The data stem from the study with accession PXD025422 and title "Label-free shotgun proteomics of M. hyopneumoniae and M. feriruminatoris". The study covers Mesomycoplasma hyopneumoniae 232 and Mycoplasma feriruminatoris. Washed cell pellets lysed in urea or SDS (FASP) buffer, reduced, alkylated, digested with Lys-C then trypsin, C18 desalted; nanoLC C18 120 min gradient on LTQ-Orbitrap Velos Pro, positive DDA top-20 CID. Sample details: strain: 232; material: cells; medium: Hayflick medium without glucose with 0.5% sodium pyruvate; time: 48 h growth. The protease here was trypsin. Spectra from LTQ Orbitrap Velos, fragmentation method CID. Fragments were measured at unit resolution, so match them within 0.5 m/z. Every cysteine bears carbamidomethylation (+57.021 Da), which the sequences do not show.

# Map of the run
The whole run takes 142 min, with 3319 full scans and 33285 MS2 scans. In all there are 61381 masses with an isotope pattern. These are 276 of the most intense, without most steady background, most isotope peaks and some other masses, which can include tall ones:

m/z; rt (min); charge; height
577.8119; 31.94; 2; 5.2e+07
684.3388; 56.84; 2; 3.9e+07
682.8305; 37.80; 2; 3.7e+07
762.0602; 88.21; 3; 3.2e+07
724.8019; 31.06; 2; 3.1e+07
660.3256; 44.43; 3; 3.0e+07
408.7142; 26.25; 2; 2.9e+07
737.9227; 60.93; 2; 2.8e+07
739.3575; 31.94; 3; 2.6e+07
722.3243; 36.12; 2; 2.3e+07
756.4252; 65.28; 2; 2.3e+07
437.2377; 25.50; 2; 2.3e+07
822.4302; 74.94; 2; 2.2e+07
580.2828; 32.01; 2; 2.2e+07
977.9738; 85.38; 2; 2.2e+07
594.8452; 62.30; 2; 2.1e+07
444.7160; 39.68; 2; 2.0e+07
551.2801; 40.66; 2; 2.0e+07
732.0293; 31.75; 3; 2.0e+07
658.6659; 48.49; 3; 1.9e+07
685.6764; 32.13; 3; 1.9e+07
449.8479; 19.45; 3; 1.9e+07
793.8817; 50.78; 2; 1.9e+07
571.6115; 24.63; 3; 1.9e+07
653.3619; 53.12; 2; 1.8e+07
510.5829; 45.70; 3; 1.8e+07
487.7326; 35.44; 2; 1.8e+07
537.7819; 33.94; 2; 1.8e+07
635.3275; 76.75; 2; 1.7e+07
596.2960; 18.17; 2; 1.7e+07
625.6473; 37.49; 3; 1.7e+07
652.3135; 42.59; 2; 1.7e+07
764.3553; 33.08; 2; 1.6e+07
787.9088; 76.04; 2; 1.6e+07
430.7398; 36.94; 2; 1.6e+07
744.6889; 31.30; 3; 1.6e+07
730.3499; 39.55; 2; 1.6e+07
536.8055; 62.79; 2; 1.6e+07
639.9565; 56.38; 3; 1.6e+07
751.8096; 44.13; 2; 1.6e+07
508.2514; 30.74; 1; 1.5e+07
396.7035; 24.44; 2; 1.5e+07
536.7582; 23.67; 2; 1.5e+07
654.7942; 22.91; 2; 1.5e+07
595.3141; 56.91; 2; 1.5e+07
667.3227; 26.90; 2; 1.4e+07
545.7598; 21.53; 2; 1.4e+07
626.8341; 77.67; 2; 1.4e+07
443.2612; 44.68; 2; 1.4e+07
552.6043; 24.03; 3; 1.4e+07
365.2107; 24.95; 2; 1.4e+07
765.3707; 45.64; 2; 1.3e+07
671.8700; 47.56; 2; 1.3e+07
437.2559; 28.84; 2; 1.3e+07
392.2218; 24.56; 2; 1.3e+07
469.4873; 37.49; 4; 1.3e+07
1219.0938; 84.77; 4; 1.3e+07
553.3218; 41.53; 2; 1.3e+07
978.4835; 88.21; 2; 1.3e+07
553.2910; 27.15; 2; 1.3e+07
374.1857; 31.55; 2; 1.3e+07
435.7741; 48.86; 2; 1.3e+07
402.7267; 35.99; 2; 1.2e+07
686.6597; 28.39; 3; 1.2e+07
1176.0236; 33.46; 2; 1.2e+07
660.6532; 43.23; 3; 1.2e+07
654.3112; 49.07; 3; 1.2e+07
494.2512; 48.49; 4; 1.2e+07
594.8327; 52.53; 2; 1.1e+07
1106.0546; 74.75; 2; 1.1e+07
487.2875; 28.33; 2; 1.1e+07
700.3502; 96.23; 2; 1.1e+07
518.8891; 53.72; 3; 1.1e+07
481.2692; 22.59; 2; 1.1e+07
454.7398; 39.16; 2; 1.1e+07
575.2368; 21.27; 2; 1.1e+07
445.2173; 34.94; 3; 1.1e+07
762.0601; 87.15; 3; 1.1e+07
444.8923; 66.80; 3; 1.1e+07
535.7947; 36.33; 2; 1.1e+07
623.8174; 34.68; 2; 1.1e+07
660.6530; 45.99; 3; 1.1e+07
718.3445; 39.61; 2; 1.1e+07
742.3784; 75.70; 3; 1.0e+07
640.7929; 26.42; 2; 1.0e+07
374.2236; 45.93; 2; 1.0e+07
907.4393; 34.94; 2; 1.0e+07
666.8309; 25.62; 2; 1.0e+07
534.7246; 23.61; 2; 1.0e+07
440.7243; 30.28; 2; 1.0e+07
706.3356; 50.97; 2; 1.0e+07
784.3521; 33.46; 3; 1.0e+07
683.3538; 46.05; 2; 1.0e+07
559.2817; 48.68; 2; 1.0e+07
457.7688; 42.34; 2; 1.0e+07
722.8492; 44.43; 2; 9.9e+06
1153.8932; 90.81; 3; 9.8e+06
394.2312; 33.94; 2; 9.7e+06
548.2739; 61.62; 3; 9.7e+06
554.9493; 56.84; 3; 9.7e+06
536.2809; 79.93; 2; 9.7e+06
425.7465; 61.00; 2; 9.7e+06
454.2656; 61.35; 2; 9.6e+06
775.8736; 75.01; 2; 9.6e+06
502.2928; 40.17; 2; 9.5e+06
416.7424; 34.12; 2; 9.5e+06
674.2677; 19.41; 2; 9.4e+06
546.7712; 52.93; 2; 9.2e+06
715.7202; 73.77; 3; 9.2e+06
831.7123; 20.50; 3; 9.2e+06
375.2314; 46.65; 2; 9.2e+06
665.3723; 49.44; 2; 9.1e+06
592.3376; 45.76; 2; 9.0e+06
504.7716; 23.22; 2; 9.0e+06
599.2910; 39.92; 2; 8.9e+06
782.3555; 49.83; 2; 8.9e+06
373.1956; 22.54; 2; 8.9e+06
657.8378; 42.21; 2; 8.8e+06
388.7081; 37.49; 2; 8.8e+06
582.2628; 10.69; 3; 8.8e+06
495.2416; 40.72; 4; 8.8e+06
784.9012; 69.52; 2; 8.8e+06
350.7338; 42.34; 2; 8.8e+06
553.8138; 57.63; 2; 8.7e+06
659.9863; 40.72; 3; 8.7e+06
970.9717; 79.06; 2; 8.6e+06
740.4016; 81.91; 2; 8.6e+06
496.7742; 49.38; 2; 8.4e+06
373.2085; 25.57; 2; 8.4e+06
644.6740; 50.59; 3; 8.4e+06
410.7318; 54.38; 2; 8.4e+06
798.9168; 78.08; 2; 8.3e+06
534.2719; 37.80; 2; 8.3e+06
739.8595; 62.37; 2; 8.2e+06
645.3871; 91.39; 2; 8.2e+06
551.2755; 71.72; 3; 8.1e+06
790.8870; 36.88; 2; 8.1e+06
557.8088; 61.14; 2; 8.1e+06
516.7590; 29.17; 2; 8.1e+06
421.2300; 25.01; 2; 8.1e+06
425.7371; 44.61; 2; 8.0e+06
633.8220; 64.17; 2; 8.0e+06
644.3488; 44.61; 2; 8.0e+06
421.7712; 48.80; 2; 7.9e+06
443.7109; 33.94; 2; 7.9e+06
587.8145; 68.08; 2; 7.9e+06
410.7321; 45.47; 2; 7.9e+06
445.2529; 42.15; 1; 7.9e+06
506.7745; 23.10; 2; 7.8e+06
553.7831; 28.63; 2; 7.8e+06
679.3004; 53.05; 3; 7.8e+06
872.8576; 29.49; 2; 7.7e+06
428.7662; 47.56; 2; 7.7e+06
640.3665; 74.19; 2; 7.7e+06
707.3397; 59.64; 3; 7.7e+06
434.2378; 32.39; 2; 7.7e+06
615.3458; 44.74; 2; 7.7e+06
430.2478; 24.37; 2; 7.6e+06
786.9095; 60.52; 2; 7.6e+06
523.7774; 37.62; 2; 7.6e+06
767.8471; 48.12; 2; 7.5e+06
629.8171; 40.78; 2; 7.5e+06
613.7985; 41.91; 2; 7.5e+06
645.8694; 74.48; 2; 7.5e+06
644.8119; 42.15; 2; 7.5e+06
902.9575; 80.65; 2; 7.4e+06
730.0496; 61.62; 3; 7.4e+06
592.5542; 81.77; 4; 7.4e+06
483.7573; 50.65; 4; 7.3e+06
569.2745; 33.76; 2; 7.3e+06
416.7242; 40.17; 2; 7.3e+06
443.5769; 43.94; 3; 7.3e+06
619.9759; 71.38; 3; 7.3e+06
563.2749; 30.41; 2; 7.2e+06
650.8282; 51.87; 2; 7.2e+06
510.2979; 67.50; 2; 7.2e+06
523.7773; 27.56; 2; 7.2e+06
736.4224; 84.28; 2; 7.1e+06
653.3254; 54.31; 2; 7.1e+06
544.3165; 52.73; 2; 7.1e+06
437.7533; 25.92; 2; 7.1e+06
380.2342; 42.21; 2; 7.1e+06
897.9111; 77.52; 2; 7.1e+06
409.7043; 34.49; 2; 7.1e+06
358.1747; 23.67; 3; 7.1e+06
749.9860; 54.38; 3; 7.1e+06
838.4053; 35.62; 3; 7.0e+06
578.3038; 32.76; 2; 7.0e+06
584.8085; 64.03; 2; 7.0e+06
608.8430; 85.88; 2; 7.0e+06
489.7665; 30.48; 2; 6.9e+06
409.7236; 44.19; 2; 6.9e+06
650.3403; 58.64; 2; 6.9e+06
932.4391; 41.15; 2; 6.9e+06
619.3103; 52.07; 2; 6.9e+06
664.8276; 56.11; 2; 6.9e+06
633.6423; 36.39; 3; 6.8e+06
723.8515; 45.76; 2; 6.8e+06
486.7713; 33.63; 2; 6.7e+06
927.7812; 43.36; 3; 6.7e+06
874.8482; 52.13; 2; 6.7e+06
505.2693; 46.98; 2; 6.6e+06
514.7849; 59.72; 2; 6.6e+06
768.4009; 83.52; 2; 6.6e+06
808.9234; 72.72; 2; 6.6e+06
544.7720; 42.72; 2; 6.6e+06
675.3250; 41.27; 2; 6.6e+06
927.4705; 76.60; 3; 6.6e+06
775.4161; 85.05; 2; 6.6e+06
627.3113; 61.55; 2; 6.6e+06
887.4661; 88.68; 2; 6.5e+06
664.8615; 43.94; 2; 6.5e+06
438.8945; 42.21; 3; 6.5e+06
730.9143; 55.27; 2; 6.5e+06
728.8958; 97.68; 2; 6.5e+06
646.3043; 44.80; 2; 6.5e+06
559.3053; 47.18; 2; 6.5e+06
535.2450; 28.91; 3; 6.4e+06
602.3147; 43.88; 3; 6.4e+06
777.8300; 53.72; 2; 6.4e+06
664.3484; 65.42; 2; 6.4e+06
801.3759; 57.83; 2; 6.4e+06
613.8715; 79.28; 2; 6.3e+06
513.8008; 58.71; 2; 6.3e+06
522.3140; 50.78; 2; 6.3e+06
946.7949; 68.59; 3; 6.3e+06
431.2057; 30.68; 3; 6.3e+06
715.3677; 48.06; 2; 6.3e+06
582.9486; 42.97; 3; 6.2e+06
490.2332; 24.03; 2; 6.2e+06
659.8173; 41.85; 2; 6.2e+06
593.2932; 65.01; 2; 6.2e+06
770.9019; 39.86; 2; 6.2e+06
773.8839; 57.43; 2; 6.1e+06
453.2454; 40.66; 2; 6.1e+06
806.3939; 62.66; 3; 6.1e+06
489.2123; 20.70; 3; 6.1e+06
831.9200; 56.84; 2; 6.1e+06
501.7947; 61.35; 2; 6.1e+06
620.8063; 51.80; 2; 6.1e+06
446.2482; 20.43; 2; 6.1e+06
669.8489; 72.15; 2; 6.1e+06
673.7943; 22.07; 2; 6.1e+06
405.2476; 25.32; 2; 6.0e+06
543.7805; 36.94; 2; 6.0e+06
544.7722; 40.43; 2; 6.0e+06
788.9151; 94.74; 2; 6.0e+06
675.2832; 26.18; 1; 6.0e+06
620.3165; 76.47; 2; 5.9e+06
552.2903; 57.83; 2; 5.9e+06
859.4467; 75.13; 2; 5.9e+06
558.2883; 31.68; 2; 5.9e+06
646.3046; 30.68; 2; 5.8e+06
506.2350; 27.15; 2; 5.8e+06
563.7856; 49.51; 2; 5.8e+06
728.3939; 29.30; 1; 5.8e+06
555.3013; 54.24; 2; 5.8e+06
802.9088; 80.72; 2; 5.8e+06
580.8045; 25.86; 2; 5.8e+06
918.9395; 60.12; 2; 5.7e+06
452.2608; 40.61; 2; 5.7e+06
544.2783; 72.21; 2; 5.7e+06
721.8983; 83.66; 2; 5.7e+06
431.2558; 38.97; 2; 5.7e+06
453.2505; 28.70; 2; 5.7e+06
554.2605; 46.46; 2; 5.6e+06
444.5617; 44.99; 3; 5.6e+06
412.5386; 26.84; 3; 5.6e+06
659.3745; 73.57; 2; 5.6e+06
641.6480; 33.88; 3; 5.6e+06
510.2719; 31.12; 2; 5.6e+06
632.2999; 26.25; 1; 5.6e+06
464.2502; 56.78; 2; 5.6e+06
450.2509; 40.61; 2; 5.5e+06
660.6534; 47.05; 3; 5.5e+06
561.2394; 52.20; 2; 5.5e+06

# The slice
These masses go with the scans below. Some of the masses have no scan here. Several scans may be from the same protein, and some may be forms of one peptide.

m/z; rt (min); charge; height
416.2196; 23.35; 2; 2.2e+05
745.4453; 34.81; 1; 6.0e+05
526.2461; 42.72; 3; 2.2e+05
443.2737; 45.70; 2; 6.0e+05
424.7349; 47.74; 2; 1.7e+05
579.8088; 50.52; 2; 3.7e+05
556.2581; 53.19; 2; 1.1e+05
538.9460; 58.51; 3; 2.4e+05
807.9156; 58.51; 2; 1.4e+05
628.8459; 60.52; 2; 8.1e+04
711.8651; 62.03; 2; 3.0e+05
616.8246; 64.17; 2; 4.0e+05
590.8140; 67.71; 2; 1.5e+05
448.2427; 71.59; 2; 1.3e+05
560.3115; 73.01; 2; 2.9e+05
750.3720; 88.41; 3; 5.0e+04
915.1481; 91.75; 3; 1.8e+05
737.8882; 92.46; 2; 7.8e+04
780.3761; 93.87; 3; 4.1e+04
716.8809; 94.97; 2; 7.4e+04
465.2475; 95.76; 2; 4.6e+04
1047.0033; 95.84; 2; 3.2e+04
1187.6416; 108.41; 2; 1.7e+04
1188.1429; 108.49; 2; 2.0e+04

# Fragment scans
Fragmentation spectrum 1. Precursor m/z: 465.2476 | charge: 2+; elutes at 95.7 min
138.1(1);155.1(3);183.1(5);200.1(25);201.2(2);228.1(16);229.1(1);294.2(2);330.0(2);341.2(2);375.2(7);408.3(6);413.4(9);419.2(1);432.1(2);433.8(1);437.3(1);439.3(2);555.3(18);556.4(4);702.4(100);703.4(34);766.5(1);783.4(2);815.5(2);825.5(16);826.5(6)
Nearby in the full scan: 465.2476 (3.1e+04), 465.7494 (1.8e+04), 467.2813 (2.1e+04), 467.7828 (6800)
Matches:
- NLFNFFK (99%)
Source protein: Protein translocase subunit SecA (secA, Q601A7, Mesomycoplasma hyopneumoniae)
Peaks accounted for:
a2 200.1
b2 228.1
y2 294.2
b3 375.2
y6++ 408.3
y4 555.3
y4 13C 556.4
y5 702.4
y5 13C 703.4
b6 783.4
y6 815.5

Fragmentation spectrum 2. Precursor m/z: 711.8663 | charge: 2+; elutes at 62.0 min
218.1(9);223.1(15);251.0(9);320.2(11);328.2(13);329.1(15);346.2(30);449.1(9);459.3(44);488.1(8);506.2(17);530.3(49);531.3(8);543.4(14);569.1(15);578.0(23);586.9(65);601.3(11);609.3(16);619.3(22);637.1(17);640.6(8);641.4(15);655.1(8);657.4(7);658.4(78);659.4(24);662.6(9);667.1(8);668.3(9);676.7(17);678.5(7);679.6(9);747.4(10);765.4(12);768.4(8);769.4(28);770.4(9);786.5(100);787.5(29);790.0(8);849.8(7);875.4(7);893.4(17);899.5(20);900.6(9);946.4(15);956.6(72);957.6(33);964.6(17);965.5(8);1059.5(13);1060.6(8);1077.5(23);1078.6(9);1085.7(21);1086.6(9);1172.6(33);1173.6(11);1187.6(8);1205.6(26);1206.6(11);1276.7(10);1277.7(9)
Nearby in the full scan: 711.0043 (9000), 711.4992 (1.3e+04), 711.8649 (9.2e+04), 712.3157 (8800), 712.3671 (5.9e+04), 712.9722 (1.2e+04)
Matches:
- SYSEGLQQALQAK (99%)
Source protein: Protein translocase subunit SecA (secA, Q601A7, Mesomycoplasma hyopneumoniae)
Peaks accounted for:
y2 218.1
a2 223.1
b2 251.0
b3-H2O 320.2
y3-H2O 328.2
y3 346.2
b4-H2O 449.1
y4 459.3
b5-H2O 506.2
y5 530.3
y5 13C 531.3
y10++ 543.4
y11++ 586.9
a6 609.3
b6-H2O 619.3
y6-NH3 641.4
y6 658.4
y6 13C 659.4
y12++ 668.3
b7-H2O 747.4
b7 765.4
y7-H2O 768.4
y7-NH3 769.4
y7-NH3 13C 770.4
y7 786.5
y7 13C 787.5
b8-H2O 875.4
b8 893.4
y8 899.5
y8 13C 900.6
b9-H2O 946.4
y9 956.6
y9 13C 957.6
b9 964.6
b9 13C 965.5
b10-H2O 1059.5
b10-H2O 13C 1060.6
b10 1077.5
b10 13C 1078.6
y10 1085.7
y10 13C 1086.6
y11 1172.6
y11 13C 1173.6
b11-H2O 1187.6
b11 1205.6
b11 13C 1206.6
b12 1276.7
b12 13C 1277.7

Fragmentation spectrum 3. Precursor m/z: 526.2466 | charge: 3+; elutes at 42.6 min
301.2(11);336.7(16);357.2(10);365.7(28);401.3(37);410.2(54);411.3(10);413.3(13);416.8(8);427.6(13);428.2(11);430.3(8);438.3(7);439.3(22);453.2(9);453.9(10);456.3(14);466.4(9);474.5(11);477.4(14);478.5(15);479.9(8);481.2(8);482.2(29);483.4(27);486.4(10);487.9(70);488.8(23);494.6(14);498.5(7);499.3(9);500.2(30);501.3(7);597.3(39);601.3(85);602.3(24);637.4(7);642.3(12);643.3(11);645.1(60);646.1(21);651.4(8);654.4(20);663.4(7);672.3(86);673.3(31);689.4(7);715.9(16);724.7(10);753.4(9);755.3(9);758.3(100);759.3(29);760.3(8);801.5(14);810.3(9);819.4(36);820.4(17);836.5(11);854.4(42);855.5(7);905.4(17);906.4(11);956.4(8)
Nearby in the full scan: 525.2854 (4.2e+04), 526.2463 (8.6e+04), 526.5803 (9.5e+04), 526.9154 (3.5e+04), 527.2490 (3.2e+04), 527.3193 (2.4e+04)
Matches:
- DERDEIFATSHEK (99%)
Source protein: Protein translocase subunit SecA (secA, Q601A7, Mesomycoplasma hyopneumoniae)
Peaks accounted for:
y5++ 301.2
y6++ 336.7
y7-H2O++ or b3 401.3
y7++ 410.2
y3 413.3
b7++ 453.2
b8-H2O++ 479.9
y12+++ 487.9
y4 500.2
y4 13C 501.3
y5 601.3
y5 13C 602.3
b5 645.1
b5 13C 646.1
b11++ 651.4
y6 672.3
y6 13C 673.3
b12++ 715.9
b6 758.3
b6 13C 759.3
y7 819.4
y7 13C 820.4
b7 905.4
b7 13C 906.4

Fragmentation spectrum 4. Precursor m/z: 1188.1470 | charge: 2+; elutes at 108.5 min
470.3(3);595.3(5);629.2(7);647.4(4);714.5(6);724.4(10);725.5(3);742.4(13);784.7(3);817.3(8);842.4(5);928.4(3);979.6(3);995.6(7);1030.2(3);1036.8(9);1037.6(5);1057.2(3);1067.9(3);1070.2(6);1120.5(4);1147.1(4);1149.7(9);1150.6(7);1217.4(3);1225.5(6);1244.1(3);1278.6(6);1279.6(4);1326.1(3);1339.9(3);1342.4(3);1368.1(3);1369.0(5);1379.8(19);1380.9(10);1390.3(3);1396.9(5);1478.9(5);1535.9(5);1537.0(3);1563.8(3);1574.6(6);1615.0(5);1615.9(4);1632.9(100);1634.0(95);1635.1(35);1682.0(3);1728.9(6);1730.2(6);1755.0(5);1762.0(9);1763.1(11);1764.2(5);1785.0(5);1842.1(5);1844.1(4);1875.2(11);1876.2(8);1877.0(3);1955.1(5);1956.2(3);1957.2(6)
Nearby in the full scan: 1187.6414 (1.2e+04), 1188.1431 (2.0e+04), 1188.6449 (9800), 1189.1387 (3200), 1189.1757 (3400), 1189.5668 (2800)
Matches:
- GTDIILEPGVTELGGLYILGTDK with an M+1 precursor (99%)
Source protein: Protein translocase subunit SecA (secA, Q601A7, Mesomycoplasma hyopneumoniae)
Peaks accounted for:
b6-H2O 595.3
a7 714.5
b7-H2O 724.4
b7 742.4
y9 979.6
b10 995.6
y10 1036.8
y10 13C 1037.6
y11 1149.7
y11 13C 1150.6
y13 1379.8
y13 13C 1380.9
y14 1478.9
y15 1535.9
y15 13C 1537.0
y16-H2O 1615.0
y16 1632.9
y16 13C 1634.0
b17 1728.9
y17 1762.0
y17 13C 1763.1
b18 1842.1
y18 1875.2
y18 13C 1876.2
b19 1955.1
b19 13C 1956.2

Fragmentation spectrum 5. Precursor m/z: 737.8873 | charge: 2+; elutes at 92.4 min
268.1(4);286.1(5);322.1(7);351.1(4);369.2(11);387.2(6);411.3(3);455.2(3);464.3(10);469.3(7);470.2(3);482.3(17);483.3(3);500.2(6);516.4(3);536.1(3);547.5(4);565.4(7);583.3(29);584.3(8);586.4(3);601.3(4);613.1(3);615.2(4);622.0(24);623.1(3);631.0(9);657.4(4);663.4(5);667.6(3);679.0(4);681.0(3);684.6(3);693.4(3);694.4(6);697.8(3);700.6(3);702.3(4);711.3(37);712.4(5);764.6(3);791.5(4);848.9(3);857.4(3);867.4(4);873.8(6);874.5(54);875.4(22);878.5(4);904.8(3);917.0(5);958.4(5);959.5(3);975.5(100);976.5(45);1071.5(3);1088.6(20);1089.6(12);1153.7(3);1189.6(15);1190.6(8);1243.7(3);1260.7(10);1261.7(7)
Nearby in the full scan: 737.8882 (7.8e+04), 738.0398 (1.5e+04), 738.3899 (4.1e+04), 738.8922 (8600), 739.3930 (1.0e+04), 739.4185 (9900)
Matches:
- TLATITYQNFFR (99%)
Source protein: Protein translocase subunit SecA (secA, Q601A7, Mesomycoplasma hyopneumoniae)
Peaks accounted for:
b3-H2O 268.1
b3 286.1
y2 322.1
b4-H2O 369.2
b4 387.2
y3 469.3
b5-H2O 482.3
b5 500.2
y4 583.3
y4 13C 584.3
b6 601.3
y10-H2O++ 622.0
y10++ 631.0
y5-H2O 693.4
y5-NH3 694.4
y5 711.3
y5 13C 712.4
y6-NH3 857.4
y6 874.5
y7-NH3 958.4
y7-NH3 13C 959.5
y7 975.5
y7 13C 976.5
y8-NH3 1071.5
y8 1088.6
y8 13C 1089.6
b10 1153.7
y9 1189.6
y9 13C 1190.6
y10-NH3 1243.7
y10 1260.7
y10 13C 1261.7

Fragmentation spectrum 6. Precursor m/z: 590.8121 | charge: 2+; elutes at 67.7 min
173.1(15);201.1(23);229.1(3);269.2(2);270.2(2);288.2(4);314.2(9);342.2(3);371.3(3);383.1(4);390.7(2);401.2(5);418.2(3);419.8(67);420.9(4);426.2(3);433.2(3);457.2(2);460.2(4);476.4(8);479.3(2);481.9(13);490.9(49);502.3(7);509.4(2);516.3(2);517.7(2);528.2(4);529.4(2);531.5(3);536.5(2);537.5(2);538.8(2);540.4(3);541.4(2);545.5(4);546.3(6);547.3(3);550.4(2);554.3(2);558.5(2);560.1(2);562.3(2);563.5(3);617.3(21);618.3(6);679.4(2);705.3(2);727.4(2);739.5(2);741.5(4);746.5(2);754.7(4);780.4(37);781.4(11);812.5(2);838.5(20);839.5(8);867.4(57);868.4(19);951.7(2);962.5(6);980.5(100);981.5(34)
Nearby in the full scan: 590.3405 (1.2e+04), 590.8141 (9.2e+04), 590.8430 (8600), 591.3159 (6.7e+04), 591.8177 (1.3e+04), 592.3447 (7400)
Matches:
- TVLSYDDVIR (99%)
Source protein: Protein translocase subunit SecA (secA, Q601A7, Mesomycoplasma hyopneumoniae)
Peaks accounted for:
a2 173.1
b2 201.1
y2 288.2
b3 314.2
y6++ 390.7
b4 401.2
y8-H2O++ 481.9
y8++ 490.9
y4 502.3
y9++ 540.4
b5-H2O 546.3
y5 617.3
y5 13C 618.3
b6 679.4
y6 780.4
y6 13C 781.4
y7 867.4
y7 13C 868.4
y8-H2O 962.5
y8 980.5
y8 13C 981.5

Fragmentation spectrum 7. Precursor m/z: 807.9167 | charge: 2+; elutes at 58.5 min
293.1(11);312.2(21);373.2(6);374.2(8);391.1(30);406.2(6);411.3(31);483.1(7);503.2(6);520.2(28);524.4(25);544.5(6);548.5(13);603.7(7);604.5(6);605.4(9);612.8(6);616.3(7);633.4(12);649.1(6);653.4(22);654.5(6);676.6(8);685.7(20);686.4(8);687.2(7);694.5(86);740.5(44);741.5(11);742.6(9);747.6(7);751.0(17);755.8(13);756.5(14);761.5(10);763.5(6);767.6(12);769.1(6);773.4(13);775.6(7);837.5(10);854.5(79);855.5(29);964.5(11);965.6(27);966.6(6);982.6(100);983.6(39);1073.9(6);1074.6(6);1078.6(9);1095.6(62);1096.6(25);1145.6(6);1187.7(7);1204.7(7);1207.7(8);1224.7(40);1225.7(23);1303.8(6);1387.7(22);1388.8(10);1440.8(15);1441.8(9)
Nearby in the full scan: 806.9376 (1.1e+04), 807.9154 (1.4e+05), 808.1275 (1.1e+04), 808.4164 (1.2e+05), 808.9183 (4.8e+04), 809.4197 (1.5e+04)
Matches:
- NLYEIQNSEIVHR (99%)
Source protein: Protein translocase subunit SecA (secA, Q601A7, Mesomycoplasma hyopneumoniae)
Peaks accounted for:
y2 312.2
b3-H2O 373.2
b3-NH3 374.2
b3 391.1
y3 411.3
b4-NH3 503.2
b4 520.2
y4 524.4
y9++ 548.5
a5 605.4
y10++ 612.8
b5-NH3 616.3
b5 633.4
y5 653.4
y5 13C 654.5
y11++ 694.5
y6 740.5
y6 13C 741.5
y12++ 751.0
b6 761.5
y7-NH3 837.5
y7 854.5
y7 13C 855.5
y8-H2O 964.5
y8-NH3 965.6
y8-NH3 13C 966.6
y8 982.6
y8 13C 983.6
b9-NH3 1074.6
y9-NH3 1078.6
y9 1095.6
y9 13C 1096.6
b10-NH3 1187.7
b10 1204.7
y10-NH3 1207.7
y10 1224.7
y10 13C 1225.7
b11 1303.8
y11 1387.7
y11 13C 1388.8
b12 1440.8
b12 13C 1441.8

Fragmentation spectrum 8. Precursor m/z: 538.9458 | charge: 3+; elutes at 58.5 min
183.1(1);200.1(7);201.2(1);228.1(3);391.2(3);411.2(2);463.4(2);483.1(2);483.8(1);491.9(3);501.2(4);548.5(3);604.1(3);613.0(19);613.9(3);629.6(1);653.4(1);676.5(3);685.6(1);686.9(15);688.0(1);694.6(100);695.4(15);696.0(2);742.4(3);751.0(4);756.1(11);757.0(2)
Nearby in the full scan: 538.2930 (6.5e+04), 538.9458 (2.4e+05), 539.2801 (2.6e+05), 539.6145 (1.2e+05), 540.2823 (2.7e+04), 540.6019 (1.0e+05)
Same neutral mass as scan 7, at another charge and at about the same time. Recurring here: that scan's b3, y9++, y10++, y11++ and y12++.
Matches:
- NLYEIQNSEIVHR (99%)
Source protein: Protein translocase subunit SecA (secA, Q601A7, Mesomycoplasma hyopneumoniae)
Peaks accounted for:
a2 200.1
b2 228.1
b3 391.2
y8++ 491.9
y12+++ 501.2
y9++ 548.5
y10++ 613.0
y11++ 694.6
y12++ 751.0

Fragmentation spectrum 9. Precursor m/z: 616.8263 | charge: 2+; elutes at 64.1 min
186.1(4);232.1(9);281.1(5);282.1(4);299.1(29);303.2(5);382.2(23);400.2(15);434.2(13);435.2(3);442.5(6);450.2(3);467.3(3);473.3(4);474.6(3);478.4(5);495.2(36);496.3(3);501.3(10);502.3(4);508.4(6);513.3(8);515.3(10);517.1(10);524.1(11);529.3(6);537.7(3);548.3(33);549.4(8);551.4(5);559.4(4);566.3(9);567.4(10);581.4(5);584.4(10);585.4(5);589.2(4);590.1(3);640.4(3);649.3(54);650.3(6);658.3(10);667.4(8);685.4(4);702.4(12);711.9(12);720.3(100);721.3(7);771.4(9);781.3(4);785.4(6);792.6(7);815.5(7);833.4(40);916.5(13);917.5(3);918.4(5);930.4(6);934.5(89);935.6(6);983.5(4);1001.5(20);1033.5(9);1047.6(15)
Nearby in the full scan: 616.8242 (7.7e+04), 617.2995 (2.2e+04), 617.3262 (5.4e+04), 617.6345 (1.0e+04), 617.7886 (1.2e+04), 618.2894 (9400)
Matches:
- NAITIATNMAGR (99%)
Source protein: Protein translocase subunit SecA (secA, Q601A7, Mesomycoplasma hyopneumoniae)
Peaks accounted for:
b2 186.1
y2 232.1
b3-H2O 281.1
b3 299.1
y3 303.2
b4-H2O 382.2
b4 400.2
y4 434.2
y4 13C 435.2
b5-H2O 495.2
b5 513.3
y10-H2O++ 515.3
y10++ 524.1
y5 548.3
y5 13C 549.4
b6-H2O 566.3
b6-NH3 567.4
b6 584.4
b6 13C 585.4
y6 649.3
y6 13C 650.3
b7-H2O 667.4
b7 685.4
y7-H2O 702.4
y7 720.3
y7 13C 721.3
a8 771.4
b8-H2O 781.3
y8-H2O 815.5
y8 833.4
y9-H2O 916.5
b9 930.4
y9 934.5
y9 13C 935.6
b10-H2O 983.5
b10 1001.5
y10 1047.6

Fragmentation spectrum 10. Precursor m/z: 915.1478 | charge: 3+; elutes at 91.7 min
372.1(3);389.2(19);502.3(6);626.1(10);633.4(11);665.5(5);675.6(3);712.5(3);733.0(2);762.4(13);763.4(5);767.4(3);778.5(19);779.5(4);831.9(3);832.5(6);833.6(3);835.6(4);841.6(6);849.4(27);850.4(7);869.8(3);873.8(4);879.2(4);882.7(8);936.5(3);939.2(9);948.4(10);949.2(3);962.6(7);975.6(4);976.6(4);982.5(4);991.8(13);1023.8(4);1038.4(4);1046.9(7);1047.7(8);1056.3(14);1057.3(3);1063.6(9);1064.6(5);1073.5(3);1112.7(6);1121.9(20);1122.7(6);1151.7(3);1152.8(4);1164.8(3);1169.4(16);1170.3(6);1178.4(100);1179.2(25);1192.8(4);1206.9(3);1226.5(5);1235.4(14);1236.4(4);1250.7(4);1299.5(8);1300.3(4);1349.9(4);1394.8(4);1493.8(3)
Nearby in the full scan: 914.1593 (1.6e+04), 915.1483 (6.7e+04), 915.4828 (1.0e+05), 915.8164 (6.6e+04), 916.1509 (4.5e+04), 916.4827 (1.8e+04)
Matches:
- RGQPILIGTSQVVDSETLSEMLNQK (99%)
Source protein: Protein translocase subunit SecA (secA, Q601A7, Mesomycoplasma hyopneumoniae)
Peaks accounted for:
y3 389.2
y4 502.3
b12++ 626.1
y5 633.4
b6 665.5
b13++ 675.6
b14++ 733.0
y6 762.4
y6 13C 763.4
b7 778.5
b7 13C 779.5
b8 835.6
y7 849.4
y7 13C 850.4
b9 936.5
b18-H2O++ 939.2
b18++ 948.4
y8 962.6
b19++ 991.8
b20++ 1056.3
y9 1063.6
y9 13C 1064.6
b21++ 1121.9
b11 1151.7
b22-H2O++ 1169.4
b22++ 1178.4
b23++ 1235.4
b12 1250.7
b24++ 1299.5
b13 1349.9
y12 1394.8
y13 1493.8

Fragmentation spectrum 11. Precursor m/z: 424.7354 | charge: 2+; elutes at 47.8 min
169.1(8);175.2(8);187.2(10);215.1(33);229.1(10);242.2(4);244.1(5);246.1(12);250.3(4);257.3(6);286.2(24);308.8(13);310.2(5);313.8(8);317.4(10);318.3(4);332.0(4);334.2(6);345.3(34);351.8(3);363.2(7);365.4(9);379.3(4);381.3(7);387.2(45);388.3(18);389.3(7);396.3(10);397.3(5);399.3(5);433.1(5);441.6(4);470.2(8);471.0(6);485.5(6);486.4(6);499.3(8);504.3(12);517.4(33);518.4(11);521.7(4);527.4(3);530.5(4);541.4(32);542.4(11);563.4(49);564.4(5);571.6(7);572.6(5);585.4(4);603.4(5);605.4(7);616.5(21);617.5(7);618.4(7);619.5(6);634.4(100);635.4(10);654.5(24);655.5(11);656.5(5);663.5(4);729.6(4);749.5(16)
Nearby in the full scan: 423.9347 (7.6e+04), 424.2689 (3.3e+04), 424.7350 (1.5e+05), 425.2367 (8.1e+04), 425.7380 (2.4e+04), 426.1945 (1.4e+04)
Matches:
- VDAFAVAR (99%)
Source protein: Protein translocase subunit SecA (secA, Q601A7, Mesomycoplasma hyopneumoniae)
Peaks accounted for:
y1 175.2
a2 187.2
b2 215.1
y2-NH3 229.1
y2 246.1
b3 286.2
y3 345.3
y4-NH3 399.3
b5 504.3
y5 563.4
y5 13C 564.4
b6-H2O 585.4
b6 603.4
y6 634.4
y6 13C 635.4
y7 749.5

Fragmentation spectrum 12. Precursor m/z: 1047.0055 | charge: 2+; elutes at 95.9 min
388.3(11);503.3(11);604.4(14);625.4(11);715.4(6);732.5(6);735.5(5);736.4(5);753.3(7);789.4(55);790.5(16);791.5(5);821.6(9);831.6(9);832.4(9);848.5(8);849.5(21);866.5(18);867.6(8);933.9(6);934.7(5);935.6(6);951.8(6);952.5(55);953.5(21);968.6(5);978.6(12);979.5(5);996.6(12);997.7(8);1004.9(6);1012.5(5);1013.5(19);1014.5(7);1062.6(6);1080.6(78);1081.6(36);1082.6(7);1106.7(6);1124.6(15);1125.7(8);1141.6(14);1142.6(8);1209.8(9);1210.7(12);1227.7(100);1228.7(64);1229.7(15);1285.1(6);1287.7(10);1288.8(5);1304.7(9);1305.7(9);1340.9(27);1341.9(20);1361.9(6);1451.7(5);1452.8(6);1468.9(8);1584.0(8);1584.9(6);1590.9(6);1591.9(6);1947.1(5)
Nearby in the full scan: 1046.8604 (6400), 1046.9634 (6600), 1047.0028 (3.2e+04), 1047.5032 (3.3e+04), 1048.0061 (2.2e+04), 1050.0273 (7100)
Matches:
- FTNFDQIFGAYGQTN(deam)GAIK (95%)
Source protein: Protein translocase subunit SecA (secA, Q601A7, Mesomycoplasma hyopneumoniae)
Peaks accounted for:
y4 388.3
y5 503.3
y6 604.4
b5 625.4
y7-NH3 715.4
y7 732.5
b6-H2O 735.5
b6 753.3
y8 789.4
y8 13C 790.5
b7-H2O 848.5
b7-NH3 849.5
b7 866.5
b7 13C 867.6
y9-NH3 935.6
y9 952.5
y9 13C 953.5
b8-NH3 996.6
b8-NH3 13C 997.7
b8 1013.5
b8 13C 1014.5
y11-H2O 1062.6
y11 1080.6
y11 13C 1081.6
b10-NH3 1124.6
b10-NH3 13C 1125.7
b10 1141.6
b10 13C 1142.6
y12-NH3 1210.7
y12 1227.7
y12 13C 1228.7
b11-NH3 1287.7
b11-NH3 13C 1288.8
b11 1304.7
b11 13C 1305.7
y13 1340.9
y13 13C 1341.9
y14-NH3 1451.7
y14-NH3 13C 1452.8
y14 1468.9
y15 1584.0
y15 13C 1584.9
b14 1590.9
b14 13C 1591.9
b18 1947.1

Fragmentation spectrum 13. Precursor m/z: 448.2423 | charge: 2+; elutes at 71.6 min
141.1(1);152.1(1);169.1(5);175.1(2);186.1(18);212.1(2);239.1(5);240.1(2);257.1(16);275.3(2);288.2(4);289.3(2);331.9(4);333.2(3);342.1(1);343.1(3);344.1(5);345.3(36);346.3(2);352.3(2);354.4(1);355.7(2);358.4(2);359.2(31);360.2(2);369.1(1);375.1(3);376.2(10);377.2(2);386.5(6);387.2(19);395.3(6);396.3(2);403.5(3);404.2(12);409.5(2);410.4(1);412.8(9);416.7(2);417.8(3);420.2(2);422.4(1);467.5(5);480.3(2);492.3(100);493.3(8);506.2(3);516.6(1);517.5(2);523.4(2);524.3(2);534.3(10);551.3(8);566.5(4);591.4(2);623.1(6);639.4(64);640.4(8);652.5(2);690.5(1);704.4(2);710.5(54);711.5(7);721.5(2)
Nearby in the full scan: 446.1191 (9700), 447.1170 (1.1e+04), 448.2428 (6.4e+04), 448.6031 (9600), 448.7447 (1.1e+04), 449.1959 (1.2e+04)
Matches:
- ANAFFGLR (99%)
Source protein: Protein translocase subunit SecA (secA, Q601A7, Mesomycoplasma hyopneumoniae)
Peaks accounted for:
b2-NH3 169.1
y1 175.1
b2 186.1
b3-H2O 239.1
b3 257.1
y2 288.2
y3 345.3
a4 376.2
b4-NH3 387.2
b4 404.2
y7++ 412.8
y4 492.3
y4 13C 493.3
a5 523.4
b5-NH3 534.3
b5 551.3
y5 639.4
y5 13C 640.4
b7-NH3 704.4
y6 710.5
y6 13C 711.5

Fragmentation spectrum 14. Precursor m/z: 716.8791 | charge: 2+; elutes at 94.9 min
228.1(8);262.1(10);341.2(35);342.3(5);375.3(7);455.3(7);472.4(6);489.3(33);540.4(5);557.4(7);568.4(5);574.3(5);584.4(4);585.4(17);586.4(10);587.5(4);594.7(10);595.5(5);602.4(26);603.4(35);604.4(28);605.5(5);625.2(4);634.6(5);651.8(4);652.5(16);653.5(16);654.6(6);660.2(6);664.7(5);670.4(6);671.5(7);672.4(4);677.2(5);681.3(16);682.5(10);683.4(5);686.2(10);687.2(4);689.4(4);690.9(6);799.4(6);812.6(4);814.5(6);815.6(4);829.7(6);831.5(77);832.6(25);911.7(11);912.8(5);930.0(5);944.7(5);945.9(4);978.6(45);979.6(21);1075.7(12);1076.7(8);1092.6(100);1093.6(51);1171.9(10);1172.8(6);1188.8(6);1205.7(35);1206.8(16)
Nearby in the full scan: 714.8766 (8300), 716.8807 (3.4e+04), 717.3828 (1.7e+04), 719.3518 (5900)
Matches:
- NLINFLNDNLSR (99%)
Source protein: Protein translocase subunit SecA (secA, Q601A7, Mesomycoplasma hyopneumoniae)
Peaks accounted for:
b2 228.1
y2 262.1
b3 341.2
y3 375.3
b4 455.3
y4-NH3 472.4
y4 489.3
a5 574.3
b5-H2O 584.4
b5-NH3 585.4
b5 602.4
y10++ 603.4
b7-NH3 812.6
y7-NH3 814.5
y7 831.5
y7 13C 832.6
b8 944.7
y8 978.6
y8 13C 979.6
y9 1092.6
y9 13C 1093.6
y10 1205.7
y10 13C 1206.8

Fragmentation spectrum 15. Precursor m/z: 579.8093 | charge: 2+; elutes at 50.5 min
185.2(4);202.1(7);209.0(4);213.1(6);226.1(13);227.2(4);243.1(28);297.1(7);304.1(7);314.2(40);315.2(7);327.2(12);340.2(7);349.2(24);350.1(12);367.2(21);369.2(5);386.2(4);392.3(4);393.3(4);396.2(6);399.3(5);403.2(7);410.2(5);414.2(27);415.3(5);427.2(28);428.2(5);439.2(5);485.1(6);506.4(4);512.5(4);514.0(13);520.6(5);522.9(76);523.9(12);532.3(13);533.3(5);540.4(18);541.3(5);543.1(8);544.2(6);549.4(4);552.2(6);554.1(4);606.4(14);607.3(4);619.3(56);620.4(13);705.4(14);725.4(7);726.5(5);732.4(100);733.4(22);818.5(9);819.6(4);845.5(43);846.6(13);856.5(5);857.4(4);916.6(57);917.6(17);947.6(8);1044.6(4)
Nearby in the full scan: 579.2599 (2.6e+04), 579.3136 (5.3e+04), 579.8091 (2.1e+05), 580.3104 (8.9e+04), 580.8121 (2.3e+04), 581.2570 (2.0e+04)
Matches:
- NQAIISEVER (99%)
Source protein: Protein translocase subunit SecA (secA, Q601A7, Mesomycoplasma hyopneumoniae)
Peaks accounted for:
b2-NH3 226.1
b2 243.1
b3-NH3 297.1
y2 304.1
b3 314.2
y3-NH3 386.2
a4 399.3
y3 403.2
b4-NH3 410.2
y7-H2O++ 414.2
b4 427.2
b4 13C 428.2
y9-H2O++ 514.0
y9++ 522.9
y4 532.3
y4 13C 533.3
b5 540.4
b5 13C 541.3
y5 619.3
y5 13C 620.4
y6 732.4
y6 13C 733.4
y7 845.5
y7 13C 846.6
y8 916.6
y8 13C 917.6
y9 1044.6

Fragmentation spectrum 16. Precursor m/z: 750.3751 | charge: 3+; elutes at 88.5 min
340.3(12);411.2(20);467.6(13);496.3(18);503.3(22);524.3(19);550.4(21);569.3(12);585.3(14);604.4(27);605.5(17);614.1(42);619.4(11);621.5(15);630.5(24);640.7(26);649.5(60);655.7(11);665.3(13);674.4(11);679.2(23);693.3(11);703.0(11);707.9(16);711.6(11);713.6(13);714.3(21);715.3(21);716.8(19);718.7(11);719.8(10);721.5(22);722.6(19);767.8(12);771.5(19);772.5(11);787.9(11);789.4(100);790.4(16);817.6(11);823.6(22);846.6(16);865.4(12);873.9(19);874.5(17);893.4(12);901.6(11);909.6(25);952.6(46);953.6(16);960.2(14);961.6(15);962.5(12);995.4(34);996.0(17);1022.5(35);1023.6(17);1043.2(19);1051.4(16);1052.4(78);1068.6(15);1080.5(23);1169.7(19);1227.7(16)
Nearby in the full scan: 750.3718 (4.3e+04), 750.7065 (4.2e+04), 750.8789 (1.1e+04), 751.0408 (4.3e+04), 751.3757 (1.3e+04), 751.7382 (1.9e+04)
Against scan 12, the neutral mass is about 156.11 Da heavier. The peaks in common include scan 12's y5, y6, y8, y9, y11 and y12. Shifted by that mass: that scan's b7 to 1022.5 (b8 here).
Matches:
- RFTNFDQIFGAYGQTN(deam)GAIK (95%)
Source protein: Protein translocase subunit SecA (secA, Q601A7, Mesomycoplasma hyopneumoniae)
Peaks accounted for:
y5 503.3
b9++ 585.3
y6 604.4
b10++ or y12++ 614.1
b11++ 649.5
y8 789.4
y8 13C 790.4
b14++ 823.6
b15++ 873.9
y9 952.6
y9 13C 953.6
b17++ 960.2
b18++ 995.4
b8 1022.5
b19-H2O++ 1043.2
b19++ 1052.4
y11 1080.5
y12 1227.7

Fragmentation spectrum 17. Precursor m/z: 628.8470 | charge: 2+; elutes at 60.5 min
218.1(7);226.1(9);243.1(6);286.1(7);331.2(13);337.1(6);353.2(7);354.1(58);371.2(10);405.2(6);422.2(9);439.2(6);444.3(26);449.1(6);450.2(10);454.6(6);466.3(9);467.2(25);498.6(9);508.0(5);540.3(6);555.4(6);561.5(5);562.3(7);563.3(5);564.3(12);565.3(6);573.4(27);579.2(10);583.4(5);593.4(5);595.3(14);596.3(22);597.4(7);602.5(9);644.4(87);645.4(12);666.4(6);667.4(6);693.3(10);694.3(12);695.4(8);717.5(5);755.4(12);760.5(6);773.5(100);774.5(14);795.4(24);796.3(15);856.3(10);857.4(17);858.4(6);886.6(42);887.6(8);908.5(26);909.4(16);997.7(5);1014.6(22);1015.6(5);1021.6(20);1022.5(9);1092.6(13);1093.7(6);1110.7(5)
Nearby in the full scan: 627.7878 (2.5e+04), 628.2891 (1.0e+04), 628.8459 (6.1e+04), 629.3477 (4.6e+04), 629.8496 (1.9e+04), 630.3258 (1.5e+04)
Matches:
- QNQLEAEIIAK (99%)
Source protein: Protein translocase subunit SecA (secA, Q601A7, Mesomycoplasma hyopneumoniae)
Peaks accounted for:
y2 218.1
b2-NH3 226.1
b2 243.1
y3 331.2
b3-H2O 353.2
b3-NH3 354.1
b3 371.2
y4 444.3
b4-H2O 466.3
b4-NH3 467.2
y9++ 508.0
y5-H2O 555.4
y5 573.4
b5-H2O 595.3
b5-NH3 596.3
b5-NH3 13C 597.4
y6 644.4
y6 13C 645.4
b6-H2O 666.4
b6-NH3 667.4
y7-H2O 755.4
y7 773.5
y7 13C 774.5
b7-H2O 795.4
y8 886.6
y8 13C 887.6
b8-H2O 908.5
y9 1014.6
y9 13C 1015.6
b9-H2O 1021.6
b10-H2O 1092.6

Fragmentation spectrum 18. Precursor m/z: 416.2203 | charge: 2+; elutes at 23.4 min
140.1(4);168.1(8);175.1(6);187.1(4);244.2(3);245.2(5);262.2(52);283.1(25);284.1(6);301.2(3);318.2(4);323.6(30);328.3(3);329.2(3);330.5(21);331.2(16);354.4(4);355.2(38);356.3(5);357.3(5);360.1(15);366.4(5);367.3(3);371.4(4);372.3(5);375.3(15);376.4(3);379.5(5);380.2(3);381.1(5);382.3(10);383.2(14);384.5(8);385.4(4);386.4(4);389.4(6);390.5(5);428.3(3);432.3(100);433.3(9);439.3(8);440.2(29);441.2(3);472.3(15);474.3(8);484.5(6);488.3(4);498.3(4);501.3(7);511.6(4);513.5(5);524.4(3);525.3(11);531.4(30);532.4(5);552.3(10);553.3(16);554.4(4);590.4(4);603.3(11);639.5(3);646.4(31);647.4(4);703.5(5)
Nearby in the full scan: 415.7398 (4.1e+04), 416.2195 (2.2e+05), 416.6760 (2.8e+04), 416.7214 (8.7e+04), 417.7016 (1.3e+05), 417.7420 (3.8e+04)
Matches:
- QGDVGISR (99%)
Source protein: Protein translocase subunit SecA (secA, Q601A7, Mesomycoplasma hyopneumoniae)
Peaks accounted for:
b2-H2O 168.1
y1 175.1
y2-H2O 244.2
y2-NH3 245.2
y2 262.2
b3-H2O 283.1
b3 301.2
y6++ 323.6
y3-H2O 357.3
y3 375.3
y3 13C 376.4
b4-H2O 382.3
b4-NH3 383.2
y4 432.3
y4 13C 433.3
b5-H2O 439.3
b5-NH3 440.2
b5-NH3 13C 441.2
y5 531.4
y5 13C 532.4
b6-H2O 552.3
b6-NH3 553.3
b6-NH3 13C 554.4
y6 646.4
y6 13C 647.4
y7 703.5

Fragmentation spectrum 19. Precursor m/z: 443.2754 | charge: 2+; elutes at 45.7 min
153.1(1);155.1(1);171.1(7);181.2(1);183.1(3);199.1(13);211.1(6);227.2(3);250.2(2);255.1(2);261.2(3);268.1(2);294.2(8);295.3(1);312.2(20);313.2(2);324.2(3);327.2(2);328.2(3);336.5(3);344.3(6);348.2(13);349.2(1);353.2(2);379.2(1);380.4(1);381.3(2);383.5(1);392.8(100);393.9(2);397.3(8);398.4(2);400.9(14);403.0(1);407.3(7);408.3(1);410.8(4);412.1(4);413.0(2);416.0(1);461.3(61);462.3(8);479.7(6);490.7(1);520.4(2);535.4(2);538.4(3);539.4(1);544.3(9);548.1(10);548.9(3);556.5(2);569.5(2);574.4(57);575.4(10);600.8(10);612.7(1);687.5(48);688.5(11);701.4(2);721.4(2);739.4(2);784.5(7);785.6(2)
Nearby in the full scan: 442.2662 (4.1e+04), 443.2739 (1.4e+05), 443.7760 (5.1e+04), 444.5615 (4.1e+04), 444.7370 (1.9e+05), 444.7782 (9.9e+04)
Matches:
- TPLIISGGK (99%)
Source protein: Protein translocase subunit SecA (secA, Q601A7, Mesomycoplasma hyopneumoniae)
Peaks accounted for:
a2 171.1
b2 199.1
y3 261.2
b3-H2O 294.2
b3 312.2
y7++ 344.3
y4 348.2
y8++ 392.8
a4 397.3
b4-H2O 407.3
b4-H2O 13C 408.3
y5 461.3
y5 13C 462.3
b5 538.4
b5 13C 539.4
y6 574.4
y6 13C 575.4
y7 687.5
y7 13C 688.5
b8-H2O 721.4
y8 784.5
y8 13C 785.6

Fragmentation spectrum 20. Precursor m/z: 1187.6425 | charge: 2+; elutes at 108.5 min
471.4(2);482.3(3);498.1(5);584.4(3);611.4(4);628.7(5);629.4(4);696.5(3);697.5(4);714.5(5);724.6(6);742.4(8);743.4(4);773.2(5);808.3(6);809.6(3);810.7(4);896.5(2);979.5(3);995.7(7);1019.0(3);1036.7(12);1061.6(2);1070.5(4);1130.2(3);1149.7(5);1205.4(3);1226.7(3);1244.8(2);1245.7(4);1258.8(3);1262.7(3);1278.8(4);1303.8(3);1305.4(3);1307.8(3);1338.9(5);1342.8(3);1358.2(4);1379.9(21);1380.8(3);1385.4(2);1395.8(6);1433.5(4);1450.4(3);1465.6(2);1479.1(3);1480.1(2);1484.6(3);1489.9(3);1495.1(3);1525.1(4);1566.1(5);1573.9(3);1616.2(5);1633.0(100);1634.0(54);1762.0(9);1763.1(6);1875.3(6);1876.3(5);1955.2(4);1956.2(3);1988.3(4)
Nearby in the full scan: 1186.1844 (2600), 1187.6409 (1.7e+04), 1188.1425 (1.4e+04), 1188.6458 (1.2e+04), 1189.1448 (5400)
Matches:
- GTDIILEPGVTELGGLYILGTDK (99%)
Source protein: Protein translocase subunit SecA (secA, Q601A7, Mesomycoplasma hyopneumoniae)
Peaks accounted for:
b5-H2O 482.3
y6-NH3 629.4
a7 714.5
b7-H2O 724.6
b7 742.4
b7 13C 743.4
y7 809.6
b9 896.5
y9 979.5
b10 995.7
y10 1036.7
y11 1149.7
y12 1278.8
b13 1338.9
y13 1379.9
y13 13C 1380.8
b14 1395.8
y14 1479.1
y14 13C 1480.1
y16 1633.0
y16 13C 1634.0
y17 1762.0
y17 13C 1763.1
b19 1955.2
b19 13C 1956.2
y19 1988.3

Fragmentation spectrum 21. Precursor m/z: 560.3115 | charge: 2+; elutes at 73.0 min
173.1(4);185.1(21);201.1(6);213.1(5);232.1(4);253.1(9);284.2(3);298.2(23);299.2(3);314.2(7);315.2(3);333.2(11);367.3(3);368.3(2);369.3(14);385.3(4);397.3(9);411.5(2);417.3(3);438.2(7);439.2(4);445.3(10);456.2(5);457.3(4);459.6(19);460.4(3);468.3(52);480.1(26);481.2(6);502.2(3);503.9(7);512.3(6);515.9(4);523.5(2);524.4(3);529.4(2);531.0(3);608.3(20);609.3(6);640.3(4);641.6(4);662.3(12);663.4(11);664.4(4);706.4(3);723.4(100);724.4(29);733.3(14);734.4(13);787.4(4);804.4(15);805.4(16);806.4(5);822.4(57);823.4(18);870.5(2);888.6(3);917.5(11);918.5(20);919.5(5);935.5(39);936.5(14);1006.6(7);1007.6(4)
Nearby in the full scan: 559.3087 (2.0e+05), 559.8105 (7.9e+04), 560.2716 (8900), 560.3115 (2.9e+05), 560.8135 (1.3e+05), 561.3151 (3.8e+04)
Matches:
- IALVDQFTGR (99%)
Source protein: Protein translocase subunit SecA (secA, Q601A7, Mesomycoplasma hyopneumoniae)
Peaks accounted for:
b2 185.1
y2 232.1
b3 298.2
y3 333.2
a4 369.3
b4 397.3
y8++ 468.3
y4 480.1
y4 13C 481.2
y9++ 503.9
b5 512.3
y5 608.3
y5 13C 609.3
b6 640.3
y6-NH3 706.4
y6 723.4
y6 13C 724.4
b7 787.4
y7-H2O 804.4
y7-NH3 805.4
y7-NH3 13C 806.4
y7 822.4
y7 13C 823.4
b8-H2O 870.5
b8 888.6
y8-H2O or a9 917.5
y8-NH3 918.5
y8-NH3 13C 919.5
y8 935.5
y8 13C 936.5
y9 1006.6
y9 13C 1007.6

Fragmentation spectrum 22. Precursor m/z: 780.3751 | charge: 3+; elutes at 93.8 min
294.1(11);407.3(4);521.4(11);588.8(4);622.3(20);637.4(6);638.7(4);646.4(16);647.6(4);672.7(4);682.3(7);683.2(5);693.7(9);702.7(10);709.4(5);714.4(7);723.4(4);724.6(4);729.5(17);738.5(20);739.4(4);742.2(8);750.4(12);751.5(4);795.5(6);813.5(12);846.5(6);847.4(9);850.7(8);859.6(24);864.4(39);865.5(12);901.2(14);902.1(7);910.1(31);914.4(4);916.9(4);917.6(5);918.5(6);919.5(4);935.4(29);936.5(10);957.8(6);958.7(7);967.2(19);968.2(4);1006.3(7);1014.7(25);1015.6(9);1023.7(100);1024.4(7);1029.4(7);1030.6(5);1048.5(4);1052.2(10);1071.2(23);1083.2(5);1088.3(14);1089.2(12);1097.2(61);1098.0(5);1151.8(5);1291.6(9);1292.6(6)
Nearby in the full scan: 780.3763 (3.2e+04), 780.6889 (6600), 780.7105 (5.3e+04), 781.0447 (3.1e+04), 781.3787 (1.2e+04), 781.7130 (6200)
Matches:
- RSFYGAMTDFDLANQTNIFK (99%)
Source protein: Protein translocase subunit SecA (secA, Q601A7, Mesomycoplasma hyopneumoniae)
Peaks accounted for:
y2 294.1
y4 521.4
b10++ 588.8
y5 622.3
b11++ 646.4
b6 682.3
b12-H2O++ 693.7
b12++ 702.7
b13-H2O++ 729.5
b13++ 738.5
y6 750.4
y6 13C 751.5
b7 813.5
y7-H2O 846.5
y7-NH3 847.4
b15++ 859.6
y7 864.4
y7 13C 865.5
b16++ 910.1
b8 914.4
y8-NH3 918.5
y8-NH3 13C 919.5
y8 935.4
y8 13C 936.5
b17-H2O++ 957.8
b17++ 967.2
b18++ 1023.7
b9 1029.4
b19++ 1097.2
b11 1291.6

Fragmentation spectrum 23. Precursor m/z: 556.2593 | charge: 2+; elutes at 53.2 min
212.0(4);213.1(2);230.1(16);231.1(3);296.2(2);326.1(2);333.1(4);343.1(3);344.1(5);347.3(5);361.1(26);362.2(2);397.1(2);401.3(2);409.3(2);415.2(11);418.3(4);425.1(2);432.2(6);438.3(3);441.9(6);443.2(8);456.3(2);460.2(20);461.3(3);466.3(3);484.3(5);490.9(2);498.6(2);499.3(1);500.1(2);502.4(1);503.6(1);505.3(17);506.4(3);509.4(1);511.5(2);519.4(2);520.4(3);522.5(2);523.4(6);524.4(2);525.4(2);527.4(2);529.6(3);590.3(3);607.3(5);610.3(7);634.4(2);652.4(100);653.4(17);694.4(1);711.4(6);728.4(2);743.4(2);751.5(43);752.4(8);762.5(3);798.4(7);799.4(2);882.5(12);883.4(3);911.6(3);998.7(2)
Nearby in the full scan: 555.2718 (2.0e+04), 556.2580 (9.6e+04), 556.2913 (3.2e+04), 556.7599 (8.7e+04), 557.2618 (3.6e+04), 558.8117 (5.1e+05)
Matches:
- DNMVFSAAEK (99%)
Source protein: Protein translocase subunit SecA (secA, Q601A7, Mesomycoplasma hyopneumoniae)
Peaks accounted for:
b2-H2O 212.0
b2 230.1
a3 333.1
b3-H2O 343.1
b3-NH3 344.1
y3 347.3
b3 361.1
b3 13C 362.2
y4 418.3
a4 432.2
y8++ 441.9
b4-NH3 443.2
b4 460.2
b4 13C 461.3
y5 505.3
y5 13C 506.4
b5-NH3 590.3
b5 607.3
y6 652.4
y6 13C 653.4
b6 694.4
y7 751.5
y7 13C 752.4
y8 882.5
y8 13C 883.4

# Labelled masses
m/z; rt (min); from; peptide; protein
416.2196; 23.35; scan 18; QGDVGISR; secA
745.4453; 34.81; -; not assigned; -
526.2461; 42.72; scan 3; DERDEIFATSHEK; secA
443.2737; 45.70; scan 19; TPLIISGGK; secA
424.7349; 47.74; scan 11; VDAFAVAR; secA
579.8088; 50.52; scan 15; NQAIISEVER; secA
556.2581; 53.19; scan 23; DNMVFSAAEK; secA
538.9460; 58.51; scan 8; NLYEIQNSEIVHR; secA
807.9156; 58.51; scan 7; NLYEIQNSEIVHR; secA
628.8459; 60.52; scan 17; QNQLEAEIIAK; secA
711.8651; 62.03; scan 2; SYSEGLQQALQAK; secA
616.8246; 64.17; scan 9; NAITIATNMAGR; secA
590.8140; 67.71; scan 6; TVLSYDDVIR; secA
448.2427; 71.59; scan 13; ANAFFGLR; secA
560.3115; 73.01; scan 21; IALVDQFTGR; secA
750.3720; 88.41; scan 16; RFTNFDQIFGAYGQTN(deam)GAIK; secA
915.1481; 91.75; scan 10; RGQPILIGTSQVVDSETLSEMLNQK; secA
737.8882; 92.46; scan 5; TLATITYQNFFR; secA
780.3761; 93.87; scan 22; RSFYGAMTDFDLANQTNIFK; secA
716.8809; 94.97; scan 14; NLINFLNDNLSR; secA
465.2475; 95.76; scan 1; NLFNFFK; secA
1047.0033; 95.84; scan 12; FTNFDQIFGAYGQTN(deam)GAIK; secA
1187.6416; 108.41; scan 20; GTDIILEPGVTELGGLYILGTDK; secA
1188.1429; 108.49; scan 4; GTDIILEPGVTELGGLYILGTDK with an M+1 precursor; secA

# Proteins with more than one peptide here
- Scans 1, 2, 3, 4, 5, 6, 7, 8, 9, 10, 11, 12, 13, 14, 15, 16, 17, 18, 19, 20, 21, 22 and 23: 21 peptides of Protein translocase subunit SecA (secA, Q601A7, Mesomycoplasma hyopneumoniae). These scans cover residues 3-9, 28-47, 61-68, 185-194, 217-225, 266-286, 310-319, 325-337, 348-359, 399-421, 425-449, 460-470, 475-509, 526-533, 545-564, 589-598 and 649-660 of its 983 residues.